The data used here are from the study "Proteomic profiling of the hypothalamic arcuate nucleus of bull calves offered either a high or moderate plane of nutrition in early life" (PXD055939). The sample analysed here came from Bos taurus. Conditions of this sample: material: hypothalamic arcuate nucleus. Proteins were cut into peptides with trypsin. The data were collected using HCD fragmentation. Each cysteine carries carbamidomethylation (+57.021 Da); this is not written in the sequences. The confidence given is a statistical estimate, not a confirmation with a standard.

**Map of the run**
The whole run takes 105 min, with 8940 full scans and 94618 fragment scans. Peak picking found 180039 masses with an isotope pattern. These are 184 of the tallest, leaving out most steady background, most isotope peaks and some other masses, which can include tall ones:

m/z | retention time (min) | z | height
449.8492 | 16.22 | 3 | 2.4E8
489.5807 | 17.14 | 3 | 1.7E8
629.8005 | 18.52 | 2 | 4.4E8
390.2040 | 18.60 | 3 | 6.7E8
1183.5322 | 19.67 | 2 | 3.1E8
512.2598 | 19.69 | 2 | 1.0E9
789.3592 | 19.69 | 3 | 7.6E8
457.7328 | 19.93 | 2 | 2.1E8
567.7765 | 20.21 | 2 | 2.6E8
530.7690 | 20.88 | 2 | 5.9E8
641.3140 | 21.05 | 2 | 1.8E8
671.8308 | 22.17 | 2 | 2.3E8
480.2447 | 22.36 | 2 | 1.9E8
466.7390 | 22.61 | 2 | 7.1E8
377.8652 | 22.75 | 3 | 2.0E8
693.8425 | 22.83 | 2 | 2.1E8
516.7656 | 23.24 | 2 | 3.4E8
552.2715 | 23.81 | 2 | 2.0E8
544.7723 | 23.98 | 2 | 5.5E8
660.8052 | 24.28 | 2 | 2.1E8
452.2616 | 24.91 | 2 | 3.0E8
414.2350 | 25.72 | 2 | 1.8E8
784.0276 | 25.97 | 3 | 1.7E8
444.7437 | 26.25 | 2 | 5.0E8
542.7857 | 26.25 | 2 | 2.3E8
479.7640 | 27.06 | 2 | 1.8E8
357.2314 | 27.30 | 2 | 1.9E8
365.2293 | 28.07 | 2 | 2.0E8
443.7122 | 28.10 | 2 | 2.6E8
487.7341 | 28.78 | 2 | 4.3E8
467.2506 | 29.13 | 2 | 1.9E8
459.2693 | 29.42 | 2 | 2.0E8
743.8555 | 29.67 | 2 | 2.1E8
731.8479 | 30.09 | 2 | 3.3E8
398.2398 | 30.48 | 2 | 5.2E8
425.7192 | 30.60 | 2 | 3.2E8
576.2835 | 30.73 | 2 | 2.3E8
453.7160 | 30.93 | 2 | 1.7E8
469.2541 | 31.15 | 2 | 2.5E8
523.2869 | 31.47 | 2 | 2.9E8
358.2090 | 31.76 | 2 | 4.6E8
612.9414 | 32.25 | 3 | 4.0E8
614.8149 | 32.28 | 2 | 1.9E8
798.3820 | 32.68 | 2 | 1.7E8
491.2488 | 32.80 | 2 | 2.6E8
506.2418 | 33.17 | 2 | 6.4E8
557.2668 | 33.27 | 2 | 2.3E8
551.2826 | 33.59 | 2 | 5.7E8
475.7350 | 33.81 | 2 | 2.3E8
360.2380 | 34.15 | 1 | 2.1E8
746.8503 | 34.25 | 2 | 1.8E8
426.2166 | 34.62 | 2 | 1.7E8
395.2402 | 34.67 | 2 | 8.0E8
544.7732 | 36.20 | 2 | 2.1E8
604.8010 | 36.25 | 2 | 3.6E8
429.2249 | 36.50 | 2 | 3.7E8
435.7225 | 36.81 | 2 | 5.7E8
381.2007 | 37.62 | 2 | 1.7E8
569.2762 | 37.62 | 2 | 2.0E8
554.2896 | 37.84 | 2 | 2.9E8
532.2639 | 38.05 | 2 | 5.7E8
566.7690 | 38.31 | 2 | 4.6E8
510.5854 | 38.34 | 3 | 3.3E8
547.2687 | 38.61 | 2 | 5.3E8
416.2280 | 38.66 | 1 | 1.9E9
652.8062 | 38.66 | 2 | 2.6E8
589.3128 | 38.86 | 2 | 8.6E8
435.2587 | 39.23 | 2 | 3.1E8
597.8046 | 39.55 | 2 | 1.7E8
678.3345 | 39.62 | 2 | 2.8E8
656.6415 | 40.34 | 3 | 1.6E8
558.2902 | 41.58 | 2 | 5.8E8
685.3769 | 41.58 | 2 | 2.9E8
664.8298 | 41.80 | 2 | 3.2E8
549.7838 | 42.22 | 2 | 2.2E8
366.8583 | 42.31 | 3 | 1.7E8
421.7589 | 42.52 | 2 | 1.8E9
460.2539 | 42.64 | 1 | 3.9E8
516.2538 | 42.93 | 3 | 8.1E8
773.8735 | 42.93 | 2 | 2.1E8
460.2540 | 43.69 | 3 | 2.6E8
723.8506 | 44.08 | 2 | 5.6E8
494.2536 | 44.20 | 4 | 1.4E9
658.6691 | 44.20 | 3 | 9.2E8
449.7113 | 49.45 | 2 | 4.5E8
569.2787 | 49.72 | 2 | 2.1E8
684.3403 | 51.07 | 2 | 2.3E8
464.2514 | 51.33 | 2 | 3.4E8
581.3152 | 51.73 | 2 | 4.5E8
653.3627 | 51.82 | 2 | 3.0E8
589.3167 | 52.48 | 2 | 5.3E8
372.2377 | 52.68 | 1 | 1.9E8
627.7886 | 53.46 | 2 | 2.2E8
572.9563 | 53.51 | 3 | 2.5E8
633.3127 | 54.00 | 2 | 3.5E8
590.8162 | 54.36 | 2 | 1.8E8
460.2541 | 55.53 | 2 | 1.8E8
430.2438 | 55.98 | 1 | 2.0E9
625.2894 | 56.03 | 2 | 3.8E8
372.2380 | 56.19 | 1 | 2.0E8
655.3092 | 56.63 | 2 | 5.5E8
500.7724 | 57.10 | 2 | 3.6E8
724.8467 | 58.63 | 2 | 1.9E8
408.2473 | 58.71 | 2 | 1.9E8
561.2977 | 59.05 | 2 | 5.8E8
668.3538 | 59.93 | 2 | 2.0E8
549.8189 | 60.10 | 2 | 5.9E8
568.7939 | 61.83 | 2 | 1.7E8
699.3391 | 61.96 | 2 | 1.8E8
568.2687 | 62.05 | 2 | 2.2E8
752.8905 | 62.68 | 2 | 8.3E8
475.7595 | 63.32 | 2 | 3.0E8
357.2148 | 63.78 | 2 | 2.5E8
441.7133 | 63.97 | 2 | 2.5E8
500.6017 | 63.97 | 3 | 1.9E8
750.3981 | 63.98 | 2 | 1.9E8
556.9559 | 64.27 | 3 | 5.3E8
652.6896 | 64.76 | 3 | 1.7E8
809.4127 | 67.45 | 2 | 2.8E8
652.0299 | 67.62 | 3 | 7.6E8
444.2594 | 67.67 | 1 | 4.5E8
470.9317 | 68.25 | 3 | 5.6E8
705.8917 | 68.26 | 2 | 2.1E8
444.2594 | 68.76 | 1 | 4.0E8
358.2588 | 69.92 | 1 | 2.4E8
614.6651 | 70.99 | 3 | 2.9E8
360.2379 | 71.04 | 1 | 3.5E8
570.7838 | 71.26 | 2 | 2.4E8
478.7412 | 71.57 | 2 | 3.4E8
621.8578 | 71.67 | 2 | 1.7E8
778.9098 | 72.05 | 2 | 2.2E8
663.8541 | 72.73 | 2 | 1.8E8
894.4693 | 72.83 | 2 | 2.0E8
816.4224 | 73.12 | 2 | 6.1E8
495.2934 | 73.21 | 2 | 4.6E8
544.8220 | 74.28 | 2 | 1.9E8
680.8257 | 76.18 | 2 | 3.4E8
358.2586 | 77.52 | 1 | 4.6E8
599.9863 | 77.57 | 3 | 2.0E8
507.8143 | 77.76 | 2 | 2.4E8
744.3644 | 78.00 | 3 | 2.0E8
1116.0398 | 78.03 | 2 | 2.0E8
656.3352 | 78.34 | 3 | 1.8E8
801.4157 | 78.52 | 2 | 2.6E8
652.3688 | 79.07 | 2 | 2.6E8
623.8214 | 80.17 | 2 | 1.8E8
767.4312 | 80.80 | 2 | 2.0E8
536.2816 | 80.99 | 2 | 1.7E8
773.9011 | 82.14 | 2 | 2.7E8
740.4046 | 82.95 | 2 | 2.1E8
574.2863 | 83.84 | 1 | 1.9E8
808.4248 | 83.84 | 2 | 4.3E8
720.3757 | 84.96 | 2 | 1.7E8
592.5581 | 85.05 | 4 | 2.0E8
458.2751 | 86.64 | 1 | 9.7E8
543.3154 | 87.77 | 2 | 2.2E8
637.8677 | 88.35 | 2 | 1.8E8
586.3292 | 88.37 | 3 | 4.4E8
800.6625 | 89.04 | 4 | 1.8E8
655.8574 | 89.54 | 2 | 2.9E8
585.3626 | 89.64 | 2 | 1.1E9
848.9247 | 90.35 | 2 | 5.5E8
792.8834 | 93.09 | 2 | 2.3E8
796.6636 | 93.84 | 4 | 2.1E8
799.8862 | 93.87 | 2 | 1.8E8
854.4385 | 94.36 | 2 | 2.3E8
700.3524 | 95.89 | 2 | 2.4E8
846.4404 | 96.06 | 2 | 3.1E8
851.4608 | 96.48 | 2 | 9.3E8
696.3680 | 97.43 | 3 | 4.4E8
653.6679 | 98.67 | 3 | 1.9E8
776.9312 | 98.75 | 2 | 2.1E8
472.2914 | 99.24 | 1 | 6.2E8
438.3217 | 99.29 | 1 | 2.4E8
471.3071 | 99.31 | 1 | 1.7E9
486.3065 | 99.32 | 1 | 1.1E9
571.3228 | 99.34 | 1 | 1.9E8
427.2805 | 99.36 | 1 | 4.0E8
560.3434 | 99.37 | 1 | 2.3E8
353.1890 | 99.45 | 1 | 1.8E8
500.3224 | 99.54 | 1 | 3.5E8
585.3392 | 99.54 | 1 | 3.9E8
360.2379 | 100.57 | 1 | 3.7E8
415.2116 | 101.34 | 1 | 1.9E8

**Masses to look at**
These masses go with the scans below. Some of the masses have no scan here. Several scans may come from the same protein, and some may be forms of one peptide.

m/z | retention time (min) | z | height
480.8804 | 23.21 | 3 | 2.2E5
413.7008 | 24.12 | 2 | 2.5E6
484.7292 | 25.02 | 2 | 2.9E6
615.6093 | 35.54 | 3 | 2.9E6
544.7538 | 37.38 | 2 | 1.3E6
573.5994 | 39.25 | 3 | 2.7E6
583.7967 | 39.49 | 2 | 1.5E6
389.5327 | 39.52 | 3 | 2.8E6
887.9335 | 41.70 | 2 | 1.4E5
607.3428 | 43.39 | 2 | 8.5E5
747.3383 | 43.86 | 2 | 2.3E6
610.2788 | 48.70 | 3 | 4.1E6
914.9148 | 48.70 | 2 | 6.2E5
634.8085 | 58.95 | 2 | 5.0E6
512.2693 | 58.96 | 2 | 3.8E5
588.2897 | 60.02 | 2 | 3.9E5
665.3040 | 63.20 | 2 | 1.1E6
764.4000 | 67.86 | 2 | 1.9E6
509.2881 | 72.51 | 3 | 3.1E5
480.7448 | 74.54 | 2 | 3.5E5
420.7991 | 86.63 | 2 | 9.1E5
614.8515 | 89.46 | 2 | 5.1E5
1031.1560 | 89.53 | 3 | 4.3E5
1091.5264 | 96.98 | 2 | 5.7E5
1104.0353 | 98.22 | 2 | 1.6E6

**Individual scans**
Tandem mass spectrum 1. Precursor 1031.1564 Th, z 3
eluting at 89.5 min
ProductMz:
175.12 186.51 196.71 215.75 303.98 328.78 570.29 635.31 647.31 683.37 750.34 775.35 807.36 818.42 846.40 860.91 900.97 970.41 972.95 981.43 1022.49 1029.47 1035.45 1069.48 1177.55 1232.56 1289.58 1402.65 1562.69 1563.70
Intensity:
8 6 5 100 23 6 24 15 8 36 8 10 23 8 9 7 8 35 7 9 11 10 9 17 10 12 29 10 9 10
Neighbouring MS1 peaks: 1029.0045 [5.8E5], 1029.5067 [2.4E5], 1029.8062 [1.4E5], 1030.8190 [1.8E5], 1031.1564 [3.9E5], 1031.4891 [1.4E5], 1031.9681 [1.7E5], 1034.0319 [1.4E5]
Candidates, best first:
* ALADAQIPYSAVEQACIGYVYGDSTSGQR as its M+1 isotope - fairly high
Fragment annotation: b7+ 683.37 | y9+ 970.41 | y12+ 1289.58 | b6+ 570.29 | y8+ 807.36 | y10+ 1069.48 | y6+ 635.31 | y11+ 1232.56 | y14+ iso1 1563.70 | y13+ 1402.65 | y14+ 1562.69 | internal PYSAVE 647.31 | y1+ 175.12 | y7+ 750.34

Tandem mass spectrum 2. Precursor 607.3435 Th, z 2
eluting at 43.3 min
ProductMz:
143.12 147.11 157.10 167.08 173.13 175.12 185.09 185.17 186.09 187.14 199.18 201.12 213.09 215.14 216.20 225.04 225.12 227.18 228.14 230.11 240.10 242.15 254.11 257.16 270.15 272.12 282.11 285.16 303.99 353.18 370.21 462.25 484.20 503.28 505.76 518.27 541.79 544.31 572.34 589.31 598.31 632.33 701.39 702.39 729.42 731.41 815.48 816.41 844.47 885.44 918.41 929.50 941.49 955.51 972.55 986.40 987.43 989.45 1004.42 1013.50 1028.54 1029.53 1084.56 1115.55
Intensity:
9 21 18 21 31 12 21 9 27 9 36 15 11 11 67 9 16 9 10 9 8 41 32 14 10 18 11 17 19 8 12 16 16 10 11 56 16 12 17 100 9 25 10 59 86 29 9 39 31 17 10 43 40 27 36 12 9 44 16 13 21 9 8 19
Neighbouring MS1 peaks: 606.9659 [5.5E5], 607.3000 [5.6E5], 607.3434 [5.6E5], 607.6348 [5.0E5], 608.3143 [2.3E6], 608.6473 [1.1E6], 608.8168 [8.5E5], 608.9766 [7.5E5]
Candidates, best first:
* IQQLVEQVEK - high
Fragment annotation: b2+ 242.15 | y8+ 972.55 | y7+ 844.47 | y6+ 731.41 | y8-NH3+ 955.51 | y5+ 632.33 | y1+ 147.11 | y9-H2O++ 541.79 | b2-NH3+ 225.12 | b3+ 370.21 | y4+ 503.28 | b3-NH3+ 353.18
Looks chimeric with: TSVQTEDDQLIAGQSAR, charge 3, m/z 606.97; its peaks: y1+ 175.12 | y5+ 518.27 | y6+ 589.31 | y7+ 702.39 | b9+ 1004.42

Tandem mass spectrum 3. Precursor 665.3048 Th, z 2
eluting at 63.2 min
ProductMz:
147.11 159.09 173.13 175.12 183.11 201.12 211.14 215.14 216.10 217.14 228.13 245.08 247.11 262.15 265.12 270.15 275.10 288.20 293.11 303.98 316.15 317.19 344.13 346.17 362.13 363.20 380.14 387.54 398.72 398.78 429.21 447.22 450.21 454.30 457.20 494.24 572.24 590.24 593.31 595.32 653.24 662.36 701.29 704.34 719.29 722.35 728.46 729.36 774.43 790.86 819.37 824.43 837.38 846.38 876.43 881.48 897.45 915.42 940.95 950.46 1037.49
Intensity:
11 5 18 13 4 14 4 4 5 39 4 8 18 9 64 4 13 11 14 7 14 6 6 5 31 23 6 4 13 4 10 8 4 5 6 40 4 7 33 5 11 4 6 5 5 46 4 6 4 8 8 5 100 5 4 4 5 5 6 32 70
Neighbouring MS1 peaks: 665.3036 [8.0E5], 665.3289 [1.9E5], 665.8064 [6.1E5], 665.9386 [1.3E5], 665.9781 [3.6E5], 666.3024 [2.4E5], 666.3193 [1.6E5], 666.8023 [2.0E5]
Candidates, best first:
* EYSLDEVMTSR - high
Fragment annotation: y7+ 837.38 | y9+ 1037.49 | a2+ 265.12 | y6+ 722.35 | y4+ 494.24 | y5+ 593.31 | y8+ 950.46 | b3-H2O+ 362.13 | y3+ 363.20 | internal SL-CO 173.13 | internal SL 201.12 | internal SLD 316.15 | b2+ 293.11 | b2-H2O+ 275.10 | y1+ 175.12 | y2+ 262.15 | y7-H2O+ 819.37 | internal DE 245.08 | b5-H2O+ 590.24 | b3+ 380.14 | y3-NH3+ 346.17 | b6-H2O+ 719.29 | y6-H2O+ 704.34 | internal SL-H2O 183.11

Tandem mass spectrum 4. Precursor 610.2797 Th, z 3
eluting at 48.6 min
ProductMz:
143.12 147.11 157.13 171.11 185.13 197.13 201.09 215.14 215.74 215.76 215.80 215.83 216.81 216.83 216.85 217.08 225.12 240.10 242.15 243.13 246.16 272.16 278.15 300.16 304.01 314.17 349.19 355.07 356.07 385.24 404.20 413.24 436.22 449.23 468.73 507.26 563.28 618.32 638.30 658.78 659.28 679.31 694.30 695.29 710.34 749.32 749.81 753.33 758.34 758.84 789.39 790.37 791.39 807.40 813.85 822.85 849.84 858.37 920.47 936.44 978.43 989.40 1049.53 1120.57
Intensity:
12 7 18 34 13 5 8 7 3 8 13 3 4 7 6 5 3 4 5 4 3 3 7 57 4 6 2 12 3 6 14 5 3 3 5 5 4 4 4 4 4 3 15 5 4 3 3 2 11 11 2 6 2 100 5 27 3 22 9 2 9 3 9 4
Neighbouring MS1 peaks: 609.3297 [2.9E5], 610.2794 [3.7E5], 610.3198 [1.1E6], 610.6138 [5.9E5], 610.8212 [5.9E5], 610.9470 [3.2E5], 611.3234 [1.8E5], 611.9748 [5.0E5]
Candidates, best first:
* LAEQAERYDDMASAMK - high
Fragment annotation: y14++ 822.85 | y15++ 858.37 | a2+ 157.13 | y12++ 694.30 | b2+ 185.13 | y13++ iso1 758.84 | y13++ 758.34 | y1+ 147.11 | y2+ 278.15 | b3+ 314.17 | y14-H2O++ 813.85 | y5+ 507.26 | y11++ iso1 659.28 | y11++ 658.78 | y6+ 638.30 | y4+ 436.22 | y13-H2O++ 749.32 | y13-NH3++ 749.81 | y7+ 753.33 | y3+ 349.19
Looks chimeric with: VAEIPFNSTNK, charge 2, m/z 610.32; its peaks: b2+ 171.11 | b3+ 300.16 | b4+ 413.24 | y4+ 449.23 | y5+ 563.28 | y6+ 710.34 | y7+ 807.40 | y9+ 1049.53

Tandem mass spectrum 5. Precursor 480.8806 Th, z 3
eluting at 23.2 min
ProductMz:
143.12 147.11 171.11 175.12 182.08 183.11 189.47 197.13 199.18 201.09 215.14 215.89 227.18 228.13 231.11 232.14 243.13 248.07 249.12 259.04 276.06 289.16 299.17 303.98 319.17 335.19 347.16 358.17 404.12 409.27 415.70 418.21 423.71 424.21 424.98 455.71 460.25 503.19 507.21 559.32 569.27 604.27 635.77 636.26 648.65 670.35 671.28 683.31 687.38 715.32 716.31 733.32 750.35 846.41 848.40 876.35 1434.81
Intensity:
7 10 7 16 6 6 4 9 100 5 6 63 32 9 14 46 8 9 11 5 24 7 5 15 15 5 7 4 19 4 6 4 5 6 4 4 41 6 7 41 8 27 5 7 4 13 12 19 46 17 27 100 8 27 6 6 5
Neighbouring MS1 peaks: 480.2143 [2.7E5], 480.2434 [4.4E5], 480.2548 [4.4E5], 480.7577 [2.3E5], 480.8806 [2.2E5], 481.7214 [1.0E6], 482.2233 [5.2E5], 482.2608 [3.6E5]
Candidates, best first:
* VAGAEHWDNNDGR - fairly high
Fragment annotation: y2+ 232.14 | y1+ 175.12 | y12++ 671.28 | b3+ 228.13 | y3+ 347.16 | y8++ 507.21 | a2+ 143.12 | y11++ iso1 636.26 | b2+ 171.11 | y7+ 876.35 | y11++ 635.77 | b4+ 299.17
Looks chimeric with: DCQVIDGR, charge 2, m/z 481.72; its peaks: b2+ 276.06 | b3+ 404.12 | y4+ 460.25 | b4+ 503.19 | y5+ 559.32 | y6+ 687.38

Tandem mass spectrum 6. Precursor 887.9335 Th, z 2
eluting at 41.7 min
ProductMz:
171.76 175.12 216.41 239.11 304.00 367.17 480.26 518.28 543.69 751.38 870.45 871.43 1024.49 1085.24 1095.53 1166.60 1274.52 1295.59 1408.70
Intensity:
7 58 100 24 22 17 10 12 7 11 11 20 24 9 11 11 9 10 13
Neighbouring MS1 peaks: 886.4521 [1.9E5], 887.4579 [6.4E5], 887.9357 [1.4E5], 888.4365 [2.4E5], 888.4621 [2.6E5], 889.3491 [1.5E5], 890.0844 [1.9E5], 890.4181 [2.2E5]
Candidates, best first:
* THQIEAAPTSSSVDGFK - fairly high
Fragment annotation: b2+ 239.11 | y10+ 1024.49 | b3+ 367.17 | y14+ 1408.70 | b7+ 751.38 | y11+ 1095.53 | b4+ 480.26 | y13+ 1295.59

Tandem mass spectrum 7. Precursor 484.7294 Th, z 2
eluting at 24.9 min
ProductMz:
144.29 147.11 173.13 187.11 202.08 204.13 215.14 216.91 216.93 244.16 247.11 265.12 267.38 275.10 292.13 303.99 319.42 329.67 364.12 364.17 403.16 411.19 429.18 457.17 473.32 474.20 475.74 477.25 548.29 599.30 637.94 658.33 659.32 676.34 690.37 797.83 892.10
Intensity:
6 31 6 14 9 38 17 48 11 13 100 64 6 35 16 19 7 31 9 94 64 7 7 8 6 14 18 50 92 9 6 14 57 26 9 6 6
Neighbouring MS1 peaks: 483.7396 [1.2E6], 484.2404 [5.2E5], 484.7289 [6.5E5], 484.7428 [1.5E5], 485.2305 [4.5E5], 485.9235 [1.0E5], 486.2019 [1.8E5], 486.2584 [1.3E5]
Candidates, best first:
* EYQALCGK - high
Fragment annotation: y3+ 364.17 | y5+ 548.29 | a2+ 265.12 | b3-H2O+ 403.16 | y6-NH3+ 659.32 | y4+ 477.25 | y2+ 204.13 | b2-H2O+ 275.10 | y1+ 147.11 | y6+ 676.34 | internal YQ 292.13 | y2-NH3+ 187.11 | b4-H2O+ 474.20

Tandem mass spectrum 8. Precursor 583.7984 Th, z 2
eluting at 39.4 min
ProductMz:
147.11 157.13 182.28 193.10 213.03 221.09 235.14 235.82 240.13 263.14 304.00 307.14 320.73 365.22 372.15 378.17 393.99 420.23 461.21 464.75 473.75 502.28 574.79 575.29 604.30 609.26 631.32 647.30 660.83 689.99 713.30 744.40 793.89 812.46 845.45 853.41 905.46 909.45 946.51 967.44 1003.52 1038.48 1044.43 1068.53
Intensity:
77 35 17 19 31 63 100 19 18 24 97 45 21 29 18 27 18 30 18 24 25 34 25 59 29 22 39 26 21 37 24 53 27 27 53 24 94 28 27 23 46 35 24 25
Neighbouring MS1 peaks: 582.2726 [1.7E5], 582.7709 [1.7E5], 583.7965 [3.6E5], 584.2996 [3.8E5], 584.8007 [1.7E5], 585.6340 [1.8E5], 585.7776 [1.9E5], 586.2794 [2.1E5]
Candidates, best first:
* YGTTLEHFAK - high
Fragment annotation: y1+ 147.11 | b2+ 221.09 | prec-NH3++ 575.29 | y7+ 845.45 | y6+ 744.40 | y9+ 1003.52 | y5+ 631.32 | y4+ 502.28 | y3+ 365.22 | y8+ 946.51 | b6-H2O+ 647.30 | prec-H2O++ 574.79 | y8++ 473.75 | y8-H2O++ 464.75 | a2+ 193.10

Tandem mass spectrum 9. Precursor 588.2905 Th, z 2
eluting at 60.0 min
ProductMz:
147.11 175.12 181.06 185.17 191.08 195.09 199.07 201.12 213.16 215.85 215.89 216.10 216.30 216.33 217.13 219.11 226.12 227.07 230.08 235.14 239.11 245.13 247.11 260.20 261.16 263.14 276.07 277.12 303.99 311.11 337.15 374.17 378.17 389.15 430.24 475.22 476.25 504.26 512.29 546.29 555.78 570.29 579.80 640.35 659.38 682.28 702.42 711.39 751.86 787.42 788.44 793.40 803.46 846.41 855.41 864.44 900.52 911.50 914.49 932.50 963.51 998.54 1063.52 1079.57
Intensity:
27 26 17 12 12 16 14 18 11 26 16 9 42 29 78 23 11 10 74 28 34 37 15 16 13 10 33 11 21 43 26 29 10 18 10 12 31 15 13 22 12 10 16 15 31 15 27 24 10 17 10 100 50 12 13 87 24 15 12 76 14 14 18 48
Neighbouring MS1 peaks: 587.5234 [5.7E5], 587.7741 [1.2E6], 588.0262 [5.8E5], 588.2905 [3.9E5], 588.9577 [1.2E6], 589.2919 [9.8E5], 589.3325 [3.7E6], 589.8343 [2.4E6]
Candidates, best first:
* CDLQLLEER - fairly high
Fragment annotation: b2+ 276.07 | y5+ 659.38 | y1+ 175.12 | y7+ 900.52 | y4+ 546.29 | b3+ 389.15 | y6+ 787.42
Looks chimeric with: YVDLM(+15.99)ESSIAQSIHR, charge 3, m/z 588.96; its peaks: b2+ 263.14 | b3+ 378.17 | y4+ 512.29 | y5+ 640.35 | y6+ 711.39 | y8+ 911.50 | y9+ 998.54

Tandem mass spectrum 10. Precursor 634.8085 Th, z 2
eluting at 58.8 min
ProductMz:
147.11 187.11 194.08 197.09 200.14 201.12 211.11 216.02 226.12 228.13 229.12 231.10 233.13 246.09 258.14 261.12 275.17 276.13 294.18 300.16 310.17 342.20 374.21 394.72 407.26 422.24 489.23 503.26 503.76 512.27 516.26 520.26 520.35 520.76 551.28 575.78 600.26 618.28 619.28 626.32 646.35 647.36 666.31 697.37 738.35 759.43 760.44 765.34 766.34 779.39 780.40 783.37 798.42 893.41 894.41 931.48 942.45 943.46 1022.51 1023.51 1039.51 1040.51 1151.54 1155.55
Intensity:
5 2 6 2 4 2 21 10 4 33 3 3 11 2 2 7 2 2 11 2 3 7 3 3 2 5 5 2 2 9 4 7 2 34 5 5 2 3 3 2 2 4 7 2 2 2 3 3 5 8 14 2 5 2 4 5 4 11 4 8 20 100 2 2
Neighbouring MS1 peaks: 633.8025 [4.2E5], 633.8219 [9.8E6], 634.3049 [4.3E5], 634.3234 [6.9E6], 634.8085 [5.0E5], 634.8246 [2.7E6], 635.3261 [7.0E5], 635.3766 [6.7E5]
Candidates, best first:
* MNPQTAFFQGK - fairly high
Fragment annotation: y7-H2O+ 780.40 | y9++ 512.27 | y9+ 1023.51 | y1+ 147.11 | y7+ 798.42 | y9-NH3++ 503.76 | y5+ 626.32 | b2+ 246.09 | y9-H2O++ 503.26 | y6+ 697.37 | y2-NH3+ 187.11
Looks chimeric with: VQPYLDEFQK, charge 2, m/z 633.82; its peaks: b2+ 228.13 | y2+ 275.17 | y3+ 422.24 | y4+ 551.28 | y5+ 666.31 | y6+ 779.39 | y7+ 942.45 | y8+ 1039.51

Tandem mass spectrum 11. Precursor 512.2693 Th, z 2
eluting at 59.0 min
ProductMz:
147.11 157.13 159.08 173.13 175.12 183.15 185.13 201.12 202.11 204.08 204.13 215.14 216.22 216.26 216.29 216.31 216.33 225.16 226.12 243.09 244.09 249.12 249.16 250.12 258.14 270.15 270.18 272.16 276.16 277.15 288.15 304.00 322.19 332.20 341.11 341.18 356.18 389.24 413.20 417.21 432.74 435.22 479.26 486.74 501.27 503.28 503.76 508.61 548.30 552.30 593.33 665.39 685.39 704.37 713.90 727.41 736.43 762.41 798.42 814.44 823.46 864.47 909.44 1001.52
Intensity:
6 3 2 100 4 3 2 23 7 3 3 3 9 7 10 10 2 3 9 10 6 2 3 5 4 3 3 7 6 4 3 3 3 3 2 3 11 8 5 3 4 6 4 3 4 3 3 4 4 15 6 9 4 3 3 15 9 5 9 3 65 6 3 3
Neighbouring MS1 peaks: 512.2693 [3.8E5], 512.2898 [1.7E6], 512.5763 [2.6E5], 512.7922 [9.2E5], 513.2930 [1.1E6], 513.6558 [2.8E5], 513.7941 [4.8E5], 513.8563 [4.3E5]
Candidates, best first:
* PQTAFFQGK - low
Fragment annotation: y7+ 798.42 | b2+ 226.12 | y1+ 147.11 | y4+ 479.26 | y2+ 204.13 | y3+ 332.20

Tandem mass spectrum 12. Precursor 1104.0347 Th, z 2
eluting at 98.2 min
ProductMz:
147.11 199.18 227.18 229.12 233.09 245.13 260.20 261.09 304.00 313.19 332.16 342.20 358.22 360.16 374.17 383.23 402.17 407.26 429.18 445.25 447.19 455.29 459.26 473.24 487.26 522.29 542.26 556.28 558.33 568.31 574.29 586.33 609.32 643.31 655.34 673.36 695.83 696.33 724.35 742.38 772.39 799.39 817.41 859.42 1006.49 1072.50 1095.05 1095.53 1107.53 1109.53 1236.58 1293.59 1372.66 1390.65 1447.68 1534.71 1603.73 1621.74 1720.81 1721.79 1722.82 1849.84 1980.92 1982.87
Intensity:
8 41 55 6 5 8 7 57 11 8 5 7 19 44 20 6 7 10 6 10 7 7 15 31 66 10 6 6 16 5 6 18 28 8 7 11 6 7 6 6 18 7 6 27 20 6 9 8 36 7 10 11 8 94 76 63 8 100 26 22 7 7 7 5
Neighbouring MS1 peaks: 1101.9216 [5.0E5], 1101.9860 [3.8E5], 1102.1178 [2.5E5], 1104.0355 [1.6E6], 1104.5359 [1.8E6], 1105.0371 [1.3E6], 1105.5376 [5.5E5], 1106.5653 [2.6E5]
Candidates, best first:
* LIMEVSSGPGETFSYSDFLK - high
Fragment annotation: y15+ 1621.74 | y12+ 1390.65 | y13+ 1447.68 | b4+ 487.26 | y14+ 1534.71 | internal ME 261.09 | b2+ 227.18 | internal MEV 360.16 | a2+ 199.18 | y9+ 1107.53 | internal IMEV 473.24 | y5+ 609.32 | y7+ 859.42 | y16+ 1720.81 | y8+ 1006.49 | internal IME 374.17 | b3+ 358.22 | b5+ 586.33 | y6+ 772.39 | a5+ 558.33 | a4+ 459.26 | y11+ 1293.59 | b6+ 673.36 | y4+ 522.29 | y10+ 1236.58 | y3+ 407.26 | y1+ 147.11 | y15-H2O+ 1603.73 | prec-NH3++ 1095.53 | y12-H2O+ 1372.66 | internal IM 245.13 | b6-H2O+ 655.34 | y2+ 260.20 | y17+ 1849.84 | b8-H2O+ 799.39 | y12++ iso1 696.33 | internal MEVS 447.19 | y12++ 695.83 | internal EV 229.12 | b8+ 817.41 | b7-H2O+ 742.38 | internal ME-CO 233.09 | b5-H2O+ 568.31

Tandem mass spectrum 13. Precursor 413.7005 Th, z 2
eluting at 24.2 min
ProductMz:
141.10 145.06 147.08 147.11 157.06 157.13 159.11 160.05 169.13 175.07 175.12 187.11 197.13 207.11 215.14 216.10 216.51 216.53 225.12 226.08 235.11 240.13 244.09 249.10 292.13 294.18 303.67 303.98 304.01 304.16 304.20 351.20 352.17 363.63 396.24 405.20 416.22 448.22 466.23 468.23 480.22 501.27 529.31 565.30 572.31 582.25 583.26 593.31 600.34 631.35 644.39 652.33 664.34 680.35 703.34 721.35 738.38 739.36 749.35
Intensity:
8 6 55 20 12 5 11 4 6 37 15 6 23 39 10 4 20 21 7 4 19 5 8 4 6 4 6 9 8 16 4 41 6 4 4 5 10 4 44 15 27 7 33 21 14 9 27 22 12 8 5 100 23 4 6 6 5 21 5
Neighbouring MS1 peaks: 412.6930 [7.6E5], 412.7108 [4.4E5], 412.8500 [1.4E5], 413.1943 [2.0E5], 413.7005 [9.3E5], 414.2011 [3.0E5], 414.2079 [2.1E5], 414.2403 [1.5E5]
Candidates, best first:
* SSSVDGFK - high
Fragment annotation: y6+ 652.33 | a2+ 147.08 | y4+ 466.23 | y3+ 351.20 | b2+ 175.07 | y5+ 565.30 | y7+ 739.36 | y1+ 147.11 | b2-H2O+ 157.06 | internal SV-CO 159.11 | b3-H2O+ 244.09 | internal SV 187.11 | y7-H2O+ 721.35 | y4-H2O+ 448.22 | y2+ 294.18

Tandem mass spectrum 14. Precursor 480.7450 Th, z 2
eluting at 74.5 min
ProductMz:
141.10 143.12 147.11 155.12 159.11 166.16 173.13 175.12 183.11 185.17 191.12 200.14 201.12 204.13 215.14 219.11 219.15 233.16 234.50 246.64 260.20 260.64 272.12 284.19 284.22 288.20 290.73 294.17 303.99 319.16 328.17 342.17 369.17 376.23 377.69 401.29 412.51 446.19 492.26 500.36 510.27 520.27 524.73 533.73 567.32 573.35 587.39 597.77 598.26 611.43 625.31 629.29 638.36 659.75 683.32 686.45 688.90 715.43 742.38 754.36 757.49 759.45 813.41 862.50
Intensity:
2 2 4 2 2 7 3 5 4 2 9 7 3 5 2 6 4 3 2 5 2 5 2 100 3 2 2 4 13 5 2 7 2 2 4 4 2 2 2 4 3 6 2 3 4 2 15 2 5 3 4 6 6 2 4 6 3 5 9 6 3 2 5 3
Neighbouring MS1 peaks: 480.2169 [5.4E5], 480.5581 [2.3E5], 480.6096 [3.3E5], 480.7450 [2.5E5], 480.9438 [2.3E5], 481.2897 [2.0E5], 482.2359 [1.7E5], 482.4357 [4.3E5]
Candidates, best first:
* FALFYDGK - fairly high
Fragment annotation: a2+ 191.12 | y6+ 742.38 | y5+ 629.29 | b2+ 219.11 | y2+ 204.13 | y3+ 319.16 | y7+ 813.41 | y1+ 147.11
Looks chimeric with: RHPEYAVSVLLR, charge 3, m/z 480.61; its peaks: y1+ 175.12 | y2+ 288.20 | b2+ 294.17 | y3+ 401.29 | y4+ 500.36 | y5+ 587.39 | b5+ 683.32 | y6+ 686.45 | b6+ 754.36 | y7+ 757.49

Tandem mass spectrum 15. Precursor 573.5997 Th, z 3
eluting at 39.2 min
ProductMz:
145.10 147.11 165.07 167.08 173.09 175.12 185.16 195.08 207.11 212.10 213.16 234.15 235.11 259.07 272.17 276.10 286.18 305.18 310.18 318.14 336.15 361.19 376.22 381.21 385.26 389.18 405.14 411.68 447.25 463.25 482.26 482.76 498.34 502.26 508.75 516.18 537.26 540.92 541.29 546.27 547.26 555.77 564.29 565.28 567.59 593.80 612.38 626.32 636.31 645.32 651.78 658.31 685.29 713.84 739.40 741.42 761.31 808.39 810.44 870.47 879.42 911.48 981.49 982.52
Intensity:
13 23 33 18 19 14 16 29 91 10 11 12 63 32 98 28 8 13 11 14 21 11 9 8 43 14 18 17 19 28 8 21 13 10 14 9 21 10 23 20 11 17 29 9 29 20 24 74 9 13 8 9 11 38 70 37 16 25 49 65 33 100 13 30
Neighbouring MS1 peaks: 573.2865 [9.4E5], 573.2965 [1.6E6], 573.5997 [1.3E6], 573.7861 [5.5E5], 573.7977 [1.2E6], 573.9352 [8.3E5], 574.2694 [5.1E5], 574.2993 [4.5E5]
Candidates, best first:
* QM(+15.99)QEIGHAYYTAYK - high
Fragment annotation: y12-NH3++ 713.84 | y7+ 879.42 | b2-NH3+ 259.07 | prec-H2O+++ 567.59 | b2+ 276.10 | y6+ 808.39 | y1+ 147.11 | y9++ 537.26 | y10++ 593.80 | internal M(+15.99)QE 405.14 | b7-H2O++ 411.68 | y8++ 508.75 | y5+ 645.32 | y2+ 310.18 | b6-H2O+ 685.29 | b2-CH4SO+ 212.10 | b4-NH3+ 516.18 | y4+ 482.26 | y3+ 381.21
Looks chimeric with: YATALYSAASK, charge 2, m/z 573.30; its peaks: y2+ 234.15 | b2+ 235.11 | y3+ 305.18 | b3+ 336.15 | y4+ 376.22 | y5+ 463.25 | y6+ 626.32 | y7+ 739.40 | y8+ 810.44 | y9+ 911.48 | y10+ 982.52

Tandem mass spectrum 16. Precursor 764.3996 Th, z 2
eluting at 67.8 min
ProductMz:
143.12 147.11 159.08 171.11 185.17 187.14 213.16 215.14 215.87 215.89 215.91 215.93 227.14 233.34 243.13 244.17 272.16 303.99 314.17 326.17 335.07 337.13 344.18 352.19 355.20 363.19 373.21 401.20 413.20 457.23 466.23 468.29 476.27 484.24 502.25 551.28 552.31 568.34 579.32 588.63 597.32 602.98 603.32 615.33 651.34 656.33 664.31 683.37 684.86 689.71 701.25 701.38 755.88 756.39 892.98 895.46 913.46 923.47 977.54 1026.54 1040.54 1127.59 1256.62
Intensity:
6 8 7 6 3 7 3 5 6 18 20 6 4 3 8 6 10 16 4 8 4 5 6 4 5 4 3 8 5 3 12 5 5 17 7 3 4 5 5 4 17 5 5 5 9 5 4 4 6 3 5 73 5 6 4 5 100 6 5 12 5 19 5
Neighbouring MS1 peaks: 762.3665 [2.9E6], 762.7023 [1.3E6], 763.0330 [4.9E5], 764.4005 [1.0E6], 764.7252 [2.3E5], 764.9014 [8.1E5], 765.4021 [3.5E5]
Candidates, best first:
* SALETLPDPGALSEK - high
Fragment annotation: y9+ 913.46 | y7+ 701.38 | y11+ 1127.59 | b5-H2O+ 484.24 | b6-H2O+ 597.32 | y10+ 1026.54 | b3+ 272.16 | y1+ 147.11 | b4+ 401.20 | internal LPD 326.17 | internal LE 243.13 | b2+ 159.08 | b5+ 502.25 | internal TL-CO 187.14 | internal LET 344.18 | a3+ 244.17 | prec-NH3++ iso1 756.39 | internal TL 215.14 | y9-H2O+ 895.46 | prec-NH3++ 755.88 | y12+ 1256.62 | y4+ 476.27 | b6+ 615.33 | internal ALE 314.17 | y7-H2O+ 683.37 | y3+ 363.19 | internal PDPGAL 551.28 | a4+ 373.21 | y9++ 457.23

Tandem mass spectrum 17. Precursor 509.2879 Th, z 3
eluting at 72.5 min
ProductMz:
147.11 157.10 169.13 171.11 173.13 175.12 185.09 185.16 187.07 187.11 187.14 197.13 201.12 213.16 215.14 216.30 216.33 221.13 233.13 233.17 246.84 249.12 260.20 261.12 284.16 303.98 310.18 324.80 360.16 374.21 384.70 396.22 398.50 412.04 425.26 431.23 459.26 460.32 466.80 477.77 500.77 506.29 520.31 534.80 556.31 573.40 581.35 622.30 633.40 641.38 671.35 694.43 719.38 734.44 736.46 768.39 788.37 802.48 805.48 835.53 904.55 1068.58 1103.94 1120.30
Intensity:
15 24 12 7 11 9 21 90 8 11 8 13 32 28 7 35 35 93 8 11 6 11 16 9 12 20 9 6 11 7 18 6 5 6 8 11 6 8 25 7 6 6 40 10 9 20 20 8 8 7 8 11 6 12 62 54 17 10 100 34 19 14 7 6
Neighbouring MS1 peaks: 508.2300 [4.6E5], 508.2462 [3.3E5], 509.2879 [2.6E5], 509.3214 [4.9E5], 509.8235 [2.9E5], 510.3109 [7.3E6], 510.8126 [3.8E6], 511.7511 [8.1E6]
Candidates, best first:
* LGSSLGGPYLGVHLR - fairly high
Fragment annotation: y5+ 581.35 | y10+ 1068.58 | y6+ 694.43 | y10++ 534.80 | y1+ 175.12 | y3+ 425.26 | y8++ 477.77 | b2+ 171.11 | y9++ 506.29
Looks chimeric with: IVATLPYIK, charge 2, m/z 509.32; its peaks: y1+ 147.11 | b2+ 213.16 | y2+ 260.20 | y4+ 520.31 | y5+ 633.40 | y6+ 734.44 | y7+ 805.48 | y8+ 904.55

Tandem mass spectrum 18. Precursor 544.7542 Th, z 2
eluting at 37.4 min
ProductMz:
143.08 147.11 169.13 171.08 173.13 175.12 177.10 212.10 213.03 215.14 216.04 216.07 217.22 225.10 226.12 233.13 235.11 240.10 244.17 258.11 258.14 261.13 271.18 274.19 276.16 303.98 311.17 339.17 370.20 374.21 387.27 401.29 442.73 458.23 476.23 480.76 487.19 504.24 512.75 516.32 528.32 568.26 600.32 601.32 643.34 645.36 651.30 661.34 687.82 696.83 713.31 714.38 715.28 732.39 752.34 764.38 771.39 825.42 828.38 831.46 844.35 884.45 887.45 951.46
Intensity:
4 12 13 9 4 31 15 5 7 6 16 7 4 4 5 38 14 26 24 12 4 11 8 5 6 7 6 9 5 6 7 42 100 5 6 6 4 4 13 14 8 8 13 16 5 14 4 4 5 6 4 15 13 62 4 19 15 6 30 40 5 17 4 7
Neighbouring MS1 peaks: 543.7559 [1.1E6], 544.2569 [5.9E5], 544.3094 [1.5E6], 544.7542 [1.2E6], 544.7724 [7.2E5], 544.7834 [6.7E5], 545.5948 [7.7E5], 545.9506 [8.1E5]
Candidates, best first:
* M(+15.99)ILM(+15.99)YEEK - high
Fragment annotation: a2+ 233.13 | y6+ 828.38 | y6-CH4SO+ 764.38 | prec-CH4SO++ 512.75 | y1+ 147.11 | b2+ 261.13 | y4+ 568.26 | y2+ 276.16 | b3+ 374.21 | y5-CH4SO+ 651.30 | y2-H2O+ 258.14

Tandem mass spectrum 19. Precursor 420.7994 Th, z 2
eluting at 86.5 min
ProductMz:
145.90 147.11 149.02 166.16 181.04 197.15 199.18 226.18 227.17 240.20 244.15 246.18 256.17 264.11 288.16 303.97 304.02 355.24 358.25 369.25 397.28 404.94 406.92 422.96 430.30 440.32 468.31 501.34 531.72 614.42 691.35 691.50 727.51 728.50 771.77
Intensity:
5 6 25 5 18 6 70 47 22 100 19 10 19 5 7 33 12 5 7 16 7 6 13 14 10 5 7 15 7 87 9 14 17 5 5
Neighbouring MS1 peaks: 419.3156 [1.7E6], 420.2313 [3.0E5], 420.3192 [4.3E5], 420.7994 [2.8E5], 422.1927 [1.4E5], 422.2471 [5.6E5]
Candidates, best first:
* LLLAALVK - high
Fragment annotation: y6+ 614.42 | a2+ 199.18 | b2+ 227.17 | internal LAA 256.17 | y7+ 727.51 | internal LLAA 369.25 | y5+ 501.34 | y4+ 430.30 | y2+ 246.18 | y1+ 147.11 | internal AALV 355.24

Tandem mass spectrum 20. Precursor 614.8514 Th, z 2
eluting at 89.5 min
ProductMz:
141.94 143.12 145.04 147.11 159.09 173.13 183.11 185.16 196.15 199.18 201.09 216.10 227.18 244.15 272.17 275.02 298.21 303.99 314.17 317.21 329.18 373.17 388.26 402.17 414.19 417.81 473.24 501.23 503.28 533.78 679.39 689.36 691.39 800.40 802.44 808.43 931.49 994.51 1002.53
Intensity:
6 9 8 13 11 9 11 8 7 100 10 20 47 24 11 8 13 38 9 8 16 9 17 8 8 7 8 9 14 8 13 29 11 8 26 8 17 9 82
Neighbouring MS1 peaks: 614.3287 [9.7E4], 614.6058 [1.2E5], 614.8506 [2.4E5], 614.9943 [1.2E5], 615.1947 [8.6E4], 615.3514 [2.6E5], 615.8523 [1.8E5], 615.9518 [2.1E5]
Candidates, best first:
* LIAELWDAGIK - high
Fragment annotation: a2+ 199.18 | y9+ 1002.53 | b2+ 227.18 | y6+ 689.36 | y7+ 802.44 | y4+ 388.26 | y8+ 931.49 | y5+ 503.28 | y1+ 147.11 | b3+ 298.21 | imm W 159.09 | internal AE 201.09 | internal IAE 314.17 | y3+ 317.21

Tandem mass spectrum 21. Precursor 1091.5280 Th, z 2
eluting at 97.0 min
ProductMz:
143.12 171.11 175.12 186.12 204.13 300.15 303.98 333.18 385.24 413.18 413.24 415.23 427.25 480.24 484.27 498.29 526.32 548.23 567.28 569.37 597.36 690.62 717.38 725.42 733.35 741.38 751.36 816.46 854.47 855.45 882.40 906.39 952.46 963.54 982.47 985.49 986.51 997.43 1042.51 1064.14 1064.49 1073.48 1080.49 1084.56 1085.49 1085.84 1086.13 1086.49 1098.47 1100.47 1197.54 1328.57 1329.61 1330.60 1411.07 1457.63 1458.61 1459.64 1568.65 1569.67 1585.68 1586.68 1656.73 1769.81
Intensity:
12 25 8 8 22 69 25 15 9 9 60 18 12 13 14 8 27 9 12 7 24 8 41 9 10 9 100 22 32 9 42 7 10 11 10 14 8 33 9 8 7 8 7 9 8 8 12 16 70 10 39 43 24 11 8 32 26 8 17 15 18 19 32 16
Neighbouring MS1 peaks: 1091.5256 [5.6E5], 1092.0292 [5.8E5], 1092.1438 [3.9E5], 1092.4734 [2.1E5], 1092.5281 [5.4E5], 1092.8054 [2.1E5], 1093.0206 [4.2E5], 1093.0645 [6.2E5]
Candidates, best first:
* AVEILAQEMVTDMPSSFEGK - high
Fragment annotation: y7+ 751.36 | y10+ 1098.47 | b3+ 300.15 | b4+ 413.24 | y12+ 1328.57 | y8+ 882.40 | y11+ 1197.54 | y9+ 997.43 | y15+ 1656.73 | y13+ 1457.63 | b8+ 854.47 | b5+ 526.32 | b2+ 171.11 | b6+ 597.36 | y2+ 204.13 | y14+ iso1 1586.68 | y14+ 1585.68 | y14-NH3+ 1568.65 | y16+ 1769.81 | y3+ 333.18 | b9+ 985.49 | y4+ 480.24 | y5+ 567.28 | a2+ 143.12 | internal EILA 427.25 | y7-H2O+ 733.35 | b10+ 1084.56 | b7+ 725.42 | a4+ 385.24 | y2-H2O+ 186.12 | a6+ 569.37

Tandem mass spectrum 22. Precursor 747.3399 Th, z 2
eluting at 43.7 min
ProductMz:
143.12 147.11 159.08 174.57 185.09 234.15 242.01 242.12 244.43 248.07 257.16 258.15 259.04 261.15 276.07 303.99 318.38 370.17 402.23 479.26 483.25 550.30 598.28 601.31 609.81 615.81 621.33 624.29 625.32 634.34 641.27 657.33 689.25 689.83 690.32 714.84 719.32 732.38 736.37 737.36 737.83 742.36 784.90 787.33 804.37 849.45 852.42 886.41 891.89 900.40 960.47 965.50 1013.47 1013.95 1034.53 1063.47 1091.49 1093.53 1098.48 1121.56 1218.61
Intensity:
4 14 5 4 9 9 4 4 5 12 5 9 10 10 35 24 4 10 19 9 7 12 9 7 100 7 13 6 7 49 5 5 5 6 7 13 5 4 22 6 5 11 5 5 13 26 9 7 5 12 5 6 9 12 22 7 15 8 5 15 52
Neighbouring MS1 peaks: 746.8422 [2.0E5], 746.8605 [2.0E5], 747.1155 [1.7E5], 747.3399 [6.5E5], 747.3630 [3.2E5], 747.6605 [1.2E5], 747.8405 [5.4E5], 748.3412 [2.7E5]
Candidates, best first:
* DCPSGQLDAAGFQK - high
Fragment annotation: y12++ 609.81 | y12+ 1218.61 | b2+ 276.07 | y8+ 849.45 | y7+ 736.37 | y10+ 1034.53 | y11+ 1121.56 | y1+ 147.11 | y6+ 621.33 | a2+ 248.07 | y5+ 550.30 | internal PSGQ 370.17 | internal PS 185.09 | y4+ 479.26 | y2-NH3+ 258.15 | internal PSGQLD 598.28 | y12-NH3++ 601.31 | y13++ 689.83 | y9-NH3+ 960.47

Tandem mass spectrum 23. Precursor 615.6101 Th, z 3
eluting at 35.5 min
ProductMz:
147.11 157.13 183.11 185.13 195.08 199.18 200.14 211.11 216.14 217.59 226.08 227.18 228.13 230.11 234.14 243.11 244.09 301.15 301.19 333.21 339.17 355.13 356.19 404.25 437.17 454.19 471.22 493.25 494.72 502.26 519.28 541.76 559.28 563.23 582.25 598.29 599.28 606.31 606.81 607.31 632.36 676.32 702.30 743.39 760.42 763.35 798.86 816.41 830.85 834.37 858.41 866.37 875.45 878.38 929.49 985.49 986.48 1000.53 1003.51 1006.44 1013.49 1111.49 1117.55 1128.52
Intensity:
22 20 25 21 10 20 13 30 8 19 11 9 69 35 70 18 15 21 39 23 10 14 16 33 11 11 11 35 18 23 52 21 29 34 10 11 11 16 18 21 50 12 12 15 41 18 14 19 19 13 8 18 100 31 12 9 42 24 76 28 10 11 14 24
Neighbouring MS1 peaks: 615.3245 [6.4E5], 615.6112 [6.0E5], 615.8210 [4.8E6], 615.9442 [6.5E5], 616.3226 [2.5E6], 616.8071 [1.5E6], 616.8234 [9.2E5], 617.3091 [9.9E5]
Compared with scan 4, the neutral mass is about 15.99 Da heavier. Recurring here: scan 4's b2+ and y1+. Moved by the same mass, divided by the ion's charge: that scan's y12++ to 702.30, y14++ to 830.85, y15++ to 866.37.
Candidates, best first:
* LAEQAERYDDM(+15.99)ASAMK - low
* LAEQAERYDDMASAM(+15.99)K - very low
The fragments leave the site open.
Fragment annotation (top candidate): y1+ 147.11 | b2+ 185.13 | a2+ 157.13 | y14++ 830.85 | y15++ 866.37 | y14-CH4SO++ 798.86 | y15-CH4SO++ 834.37 | y12++ 702.30
Looks chimeric with: LNQDQLDAVSK, charge 2, m/z 615.82; its peaks: b2+ 228.13 | y2+ 234.14 | y3+ 333.21 | b3+ 356.19 | y4+ 404.25 | b4+ 471.22 | y5+ 519.28 | b5+ 599.28 | y6+ 632.36 | y7+ 760.42 | y8+ 875.45 | y9+ 1003.51 | y10+ 1117.55

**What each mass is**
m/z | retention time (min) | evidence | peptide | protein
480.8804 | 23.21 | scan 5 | VAGAEHWDNNDGR | PPP1R3D
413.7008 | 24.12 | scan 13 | SSSVDGFK | SCP2
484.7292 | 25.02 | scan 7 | EYQALCGK | ANXA3
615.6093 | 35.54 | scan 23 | LAEQAERYDDM(+15.99)ASAMK (site uncertain) | YWHAH
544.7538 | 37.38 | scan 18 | M(+15.99)ILM(+15.99)YEEK | AIF1
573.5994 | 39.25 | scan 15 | QM(+15.99)QEIGHAYYTAYK | ANXA3
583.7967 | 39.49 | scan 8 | YGTTLEHFAK | SCP2
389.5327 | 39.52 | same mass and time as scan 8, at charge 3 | YGTTLEHFAK | SCP2
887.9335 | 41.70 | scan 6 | THQIEAAPTSSSVDGFK | SCP2
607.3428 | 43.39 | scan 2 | IQQLVEQVEK | GOLD domain-containing protein (F1MTJ7)
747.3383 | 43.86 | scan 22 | DCPSGQLDAAGFQK | NCS1
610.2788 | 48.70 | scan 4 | LAEQAERYDDMASAMK | YWHAH
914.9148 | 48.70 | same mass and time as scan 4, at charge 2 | LAEQAERYDDMASAMK | YWHAH
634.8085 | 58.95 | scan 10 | MNPQTAFFQGK | SCP2
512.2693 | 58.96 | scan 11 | PQTAFFQGK (only a guess) | SCP2, if the peptide is right
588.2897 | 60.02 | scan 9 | CDLQLLEER | FRY
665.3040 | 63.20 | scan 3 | EYSLDEVMTSR | SCP2
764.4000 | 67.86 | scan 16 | SALETLPDPGALSEK | Calcitonin (G3MWP4)
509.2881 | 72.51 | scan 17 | LGSSLGGPYLGVHLR | fut13
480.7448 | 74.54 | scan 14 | FALFYDGK | GOLD domain-containing protein (F1MTJ7)
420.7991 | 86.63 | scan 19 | LLLAALVK | Calcitonin (G3MWP4)
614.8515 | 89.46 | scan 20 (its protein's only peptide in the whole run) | LIAELWDAGIK | HARS2 (rests on one peptide)
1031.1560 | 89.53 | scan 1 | ALADAQIPYSAVEQACIGYVYGDSTSGQR as its M+1 isotope | SCP2
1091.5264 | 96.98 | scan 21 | AVEILAQEMVTDMPSSFEGK | SCP2
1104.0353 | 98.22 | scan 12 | LIMEVSSGPGETFSYSDFLK | AIF1

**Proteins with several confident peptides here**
- Scans 1, 3, 6, 8, 10, 13 and 21: 7 peptides of Sterol carrier protein 2 (SCP2, P07857). These scans cover residues 45-73, 173-182, 202-212, 250-269, 412-428 and 508-518 of its 543 residues. Scan 11 may belong here too.
- Scans 2 and 14: 2 peptides of GOLD domain-containing protein (LOC509184, F1MTJ7). These scans cover residues 119-126 and 158-167 of its 225 residues.
- Scans 7 and 15: 2 peptides of Annexin A3 (ANXA3, Q3SWX7). These scans cover residues 59-66 and 124-137 of its 323 residues.
- Scans 12 and 18: 2 peptides of Allograft inflammatory factor 1 (AIF1, Q9BDK2). These scans cover residues 89-108 and 120-127 of its 147 residues.
- Scans 16 and 19: 2 peptides of Calcitonin (LOC514876, G3MWP4). These scans cover residues 84-98 and 102-109 of its 205 residues.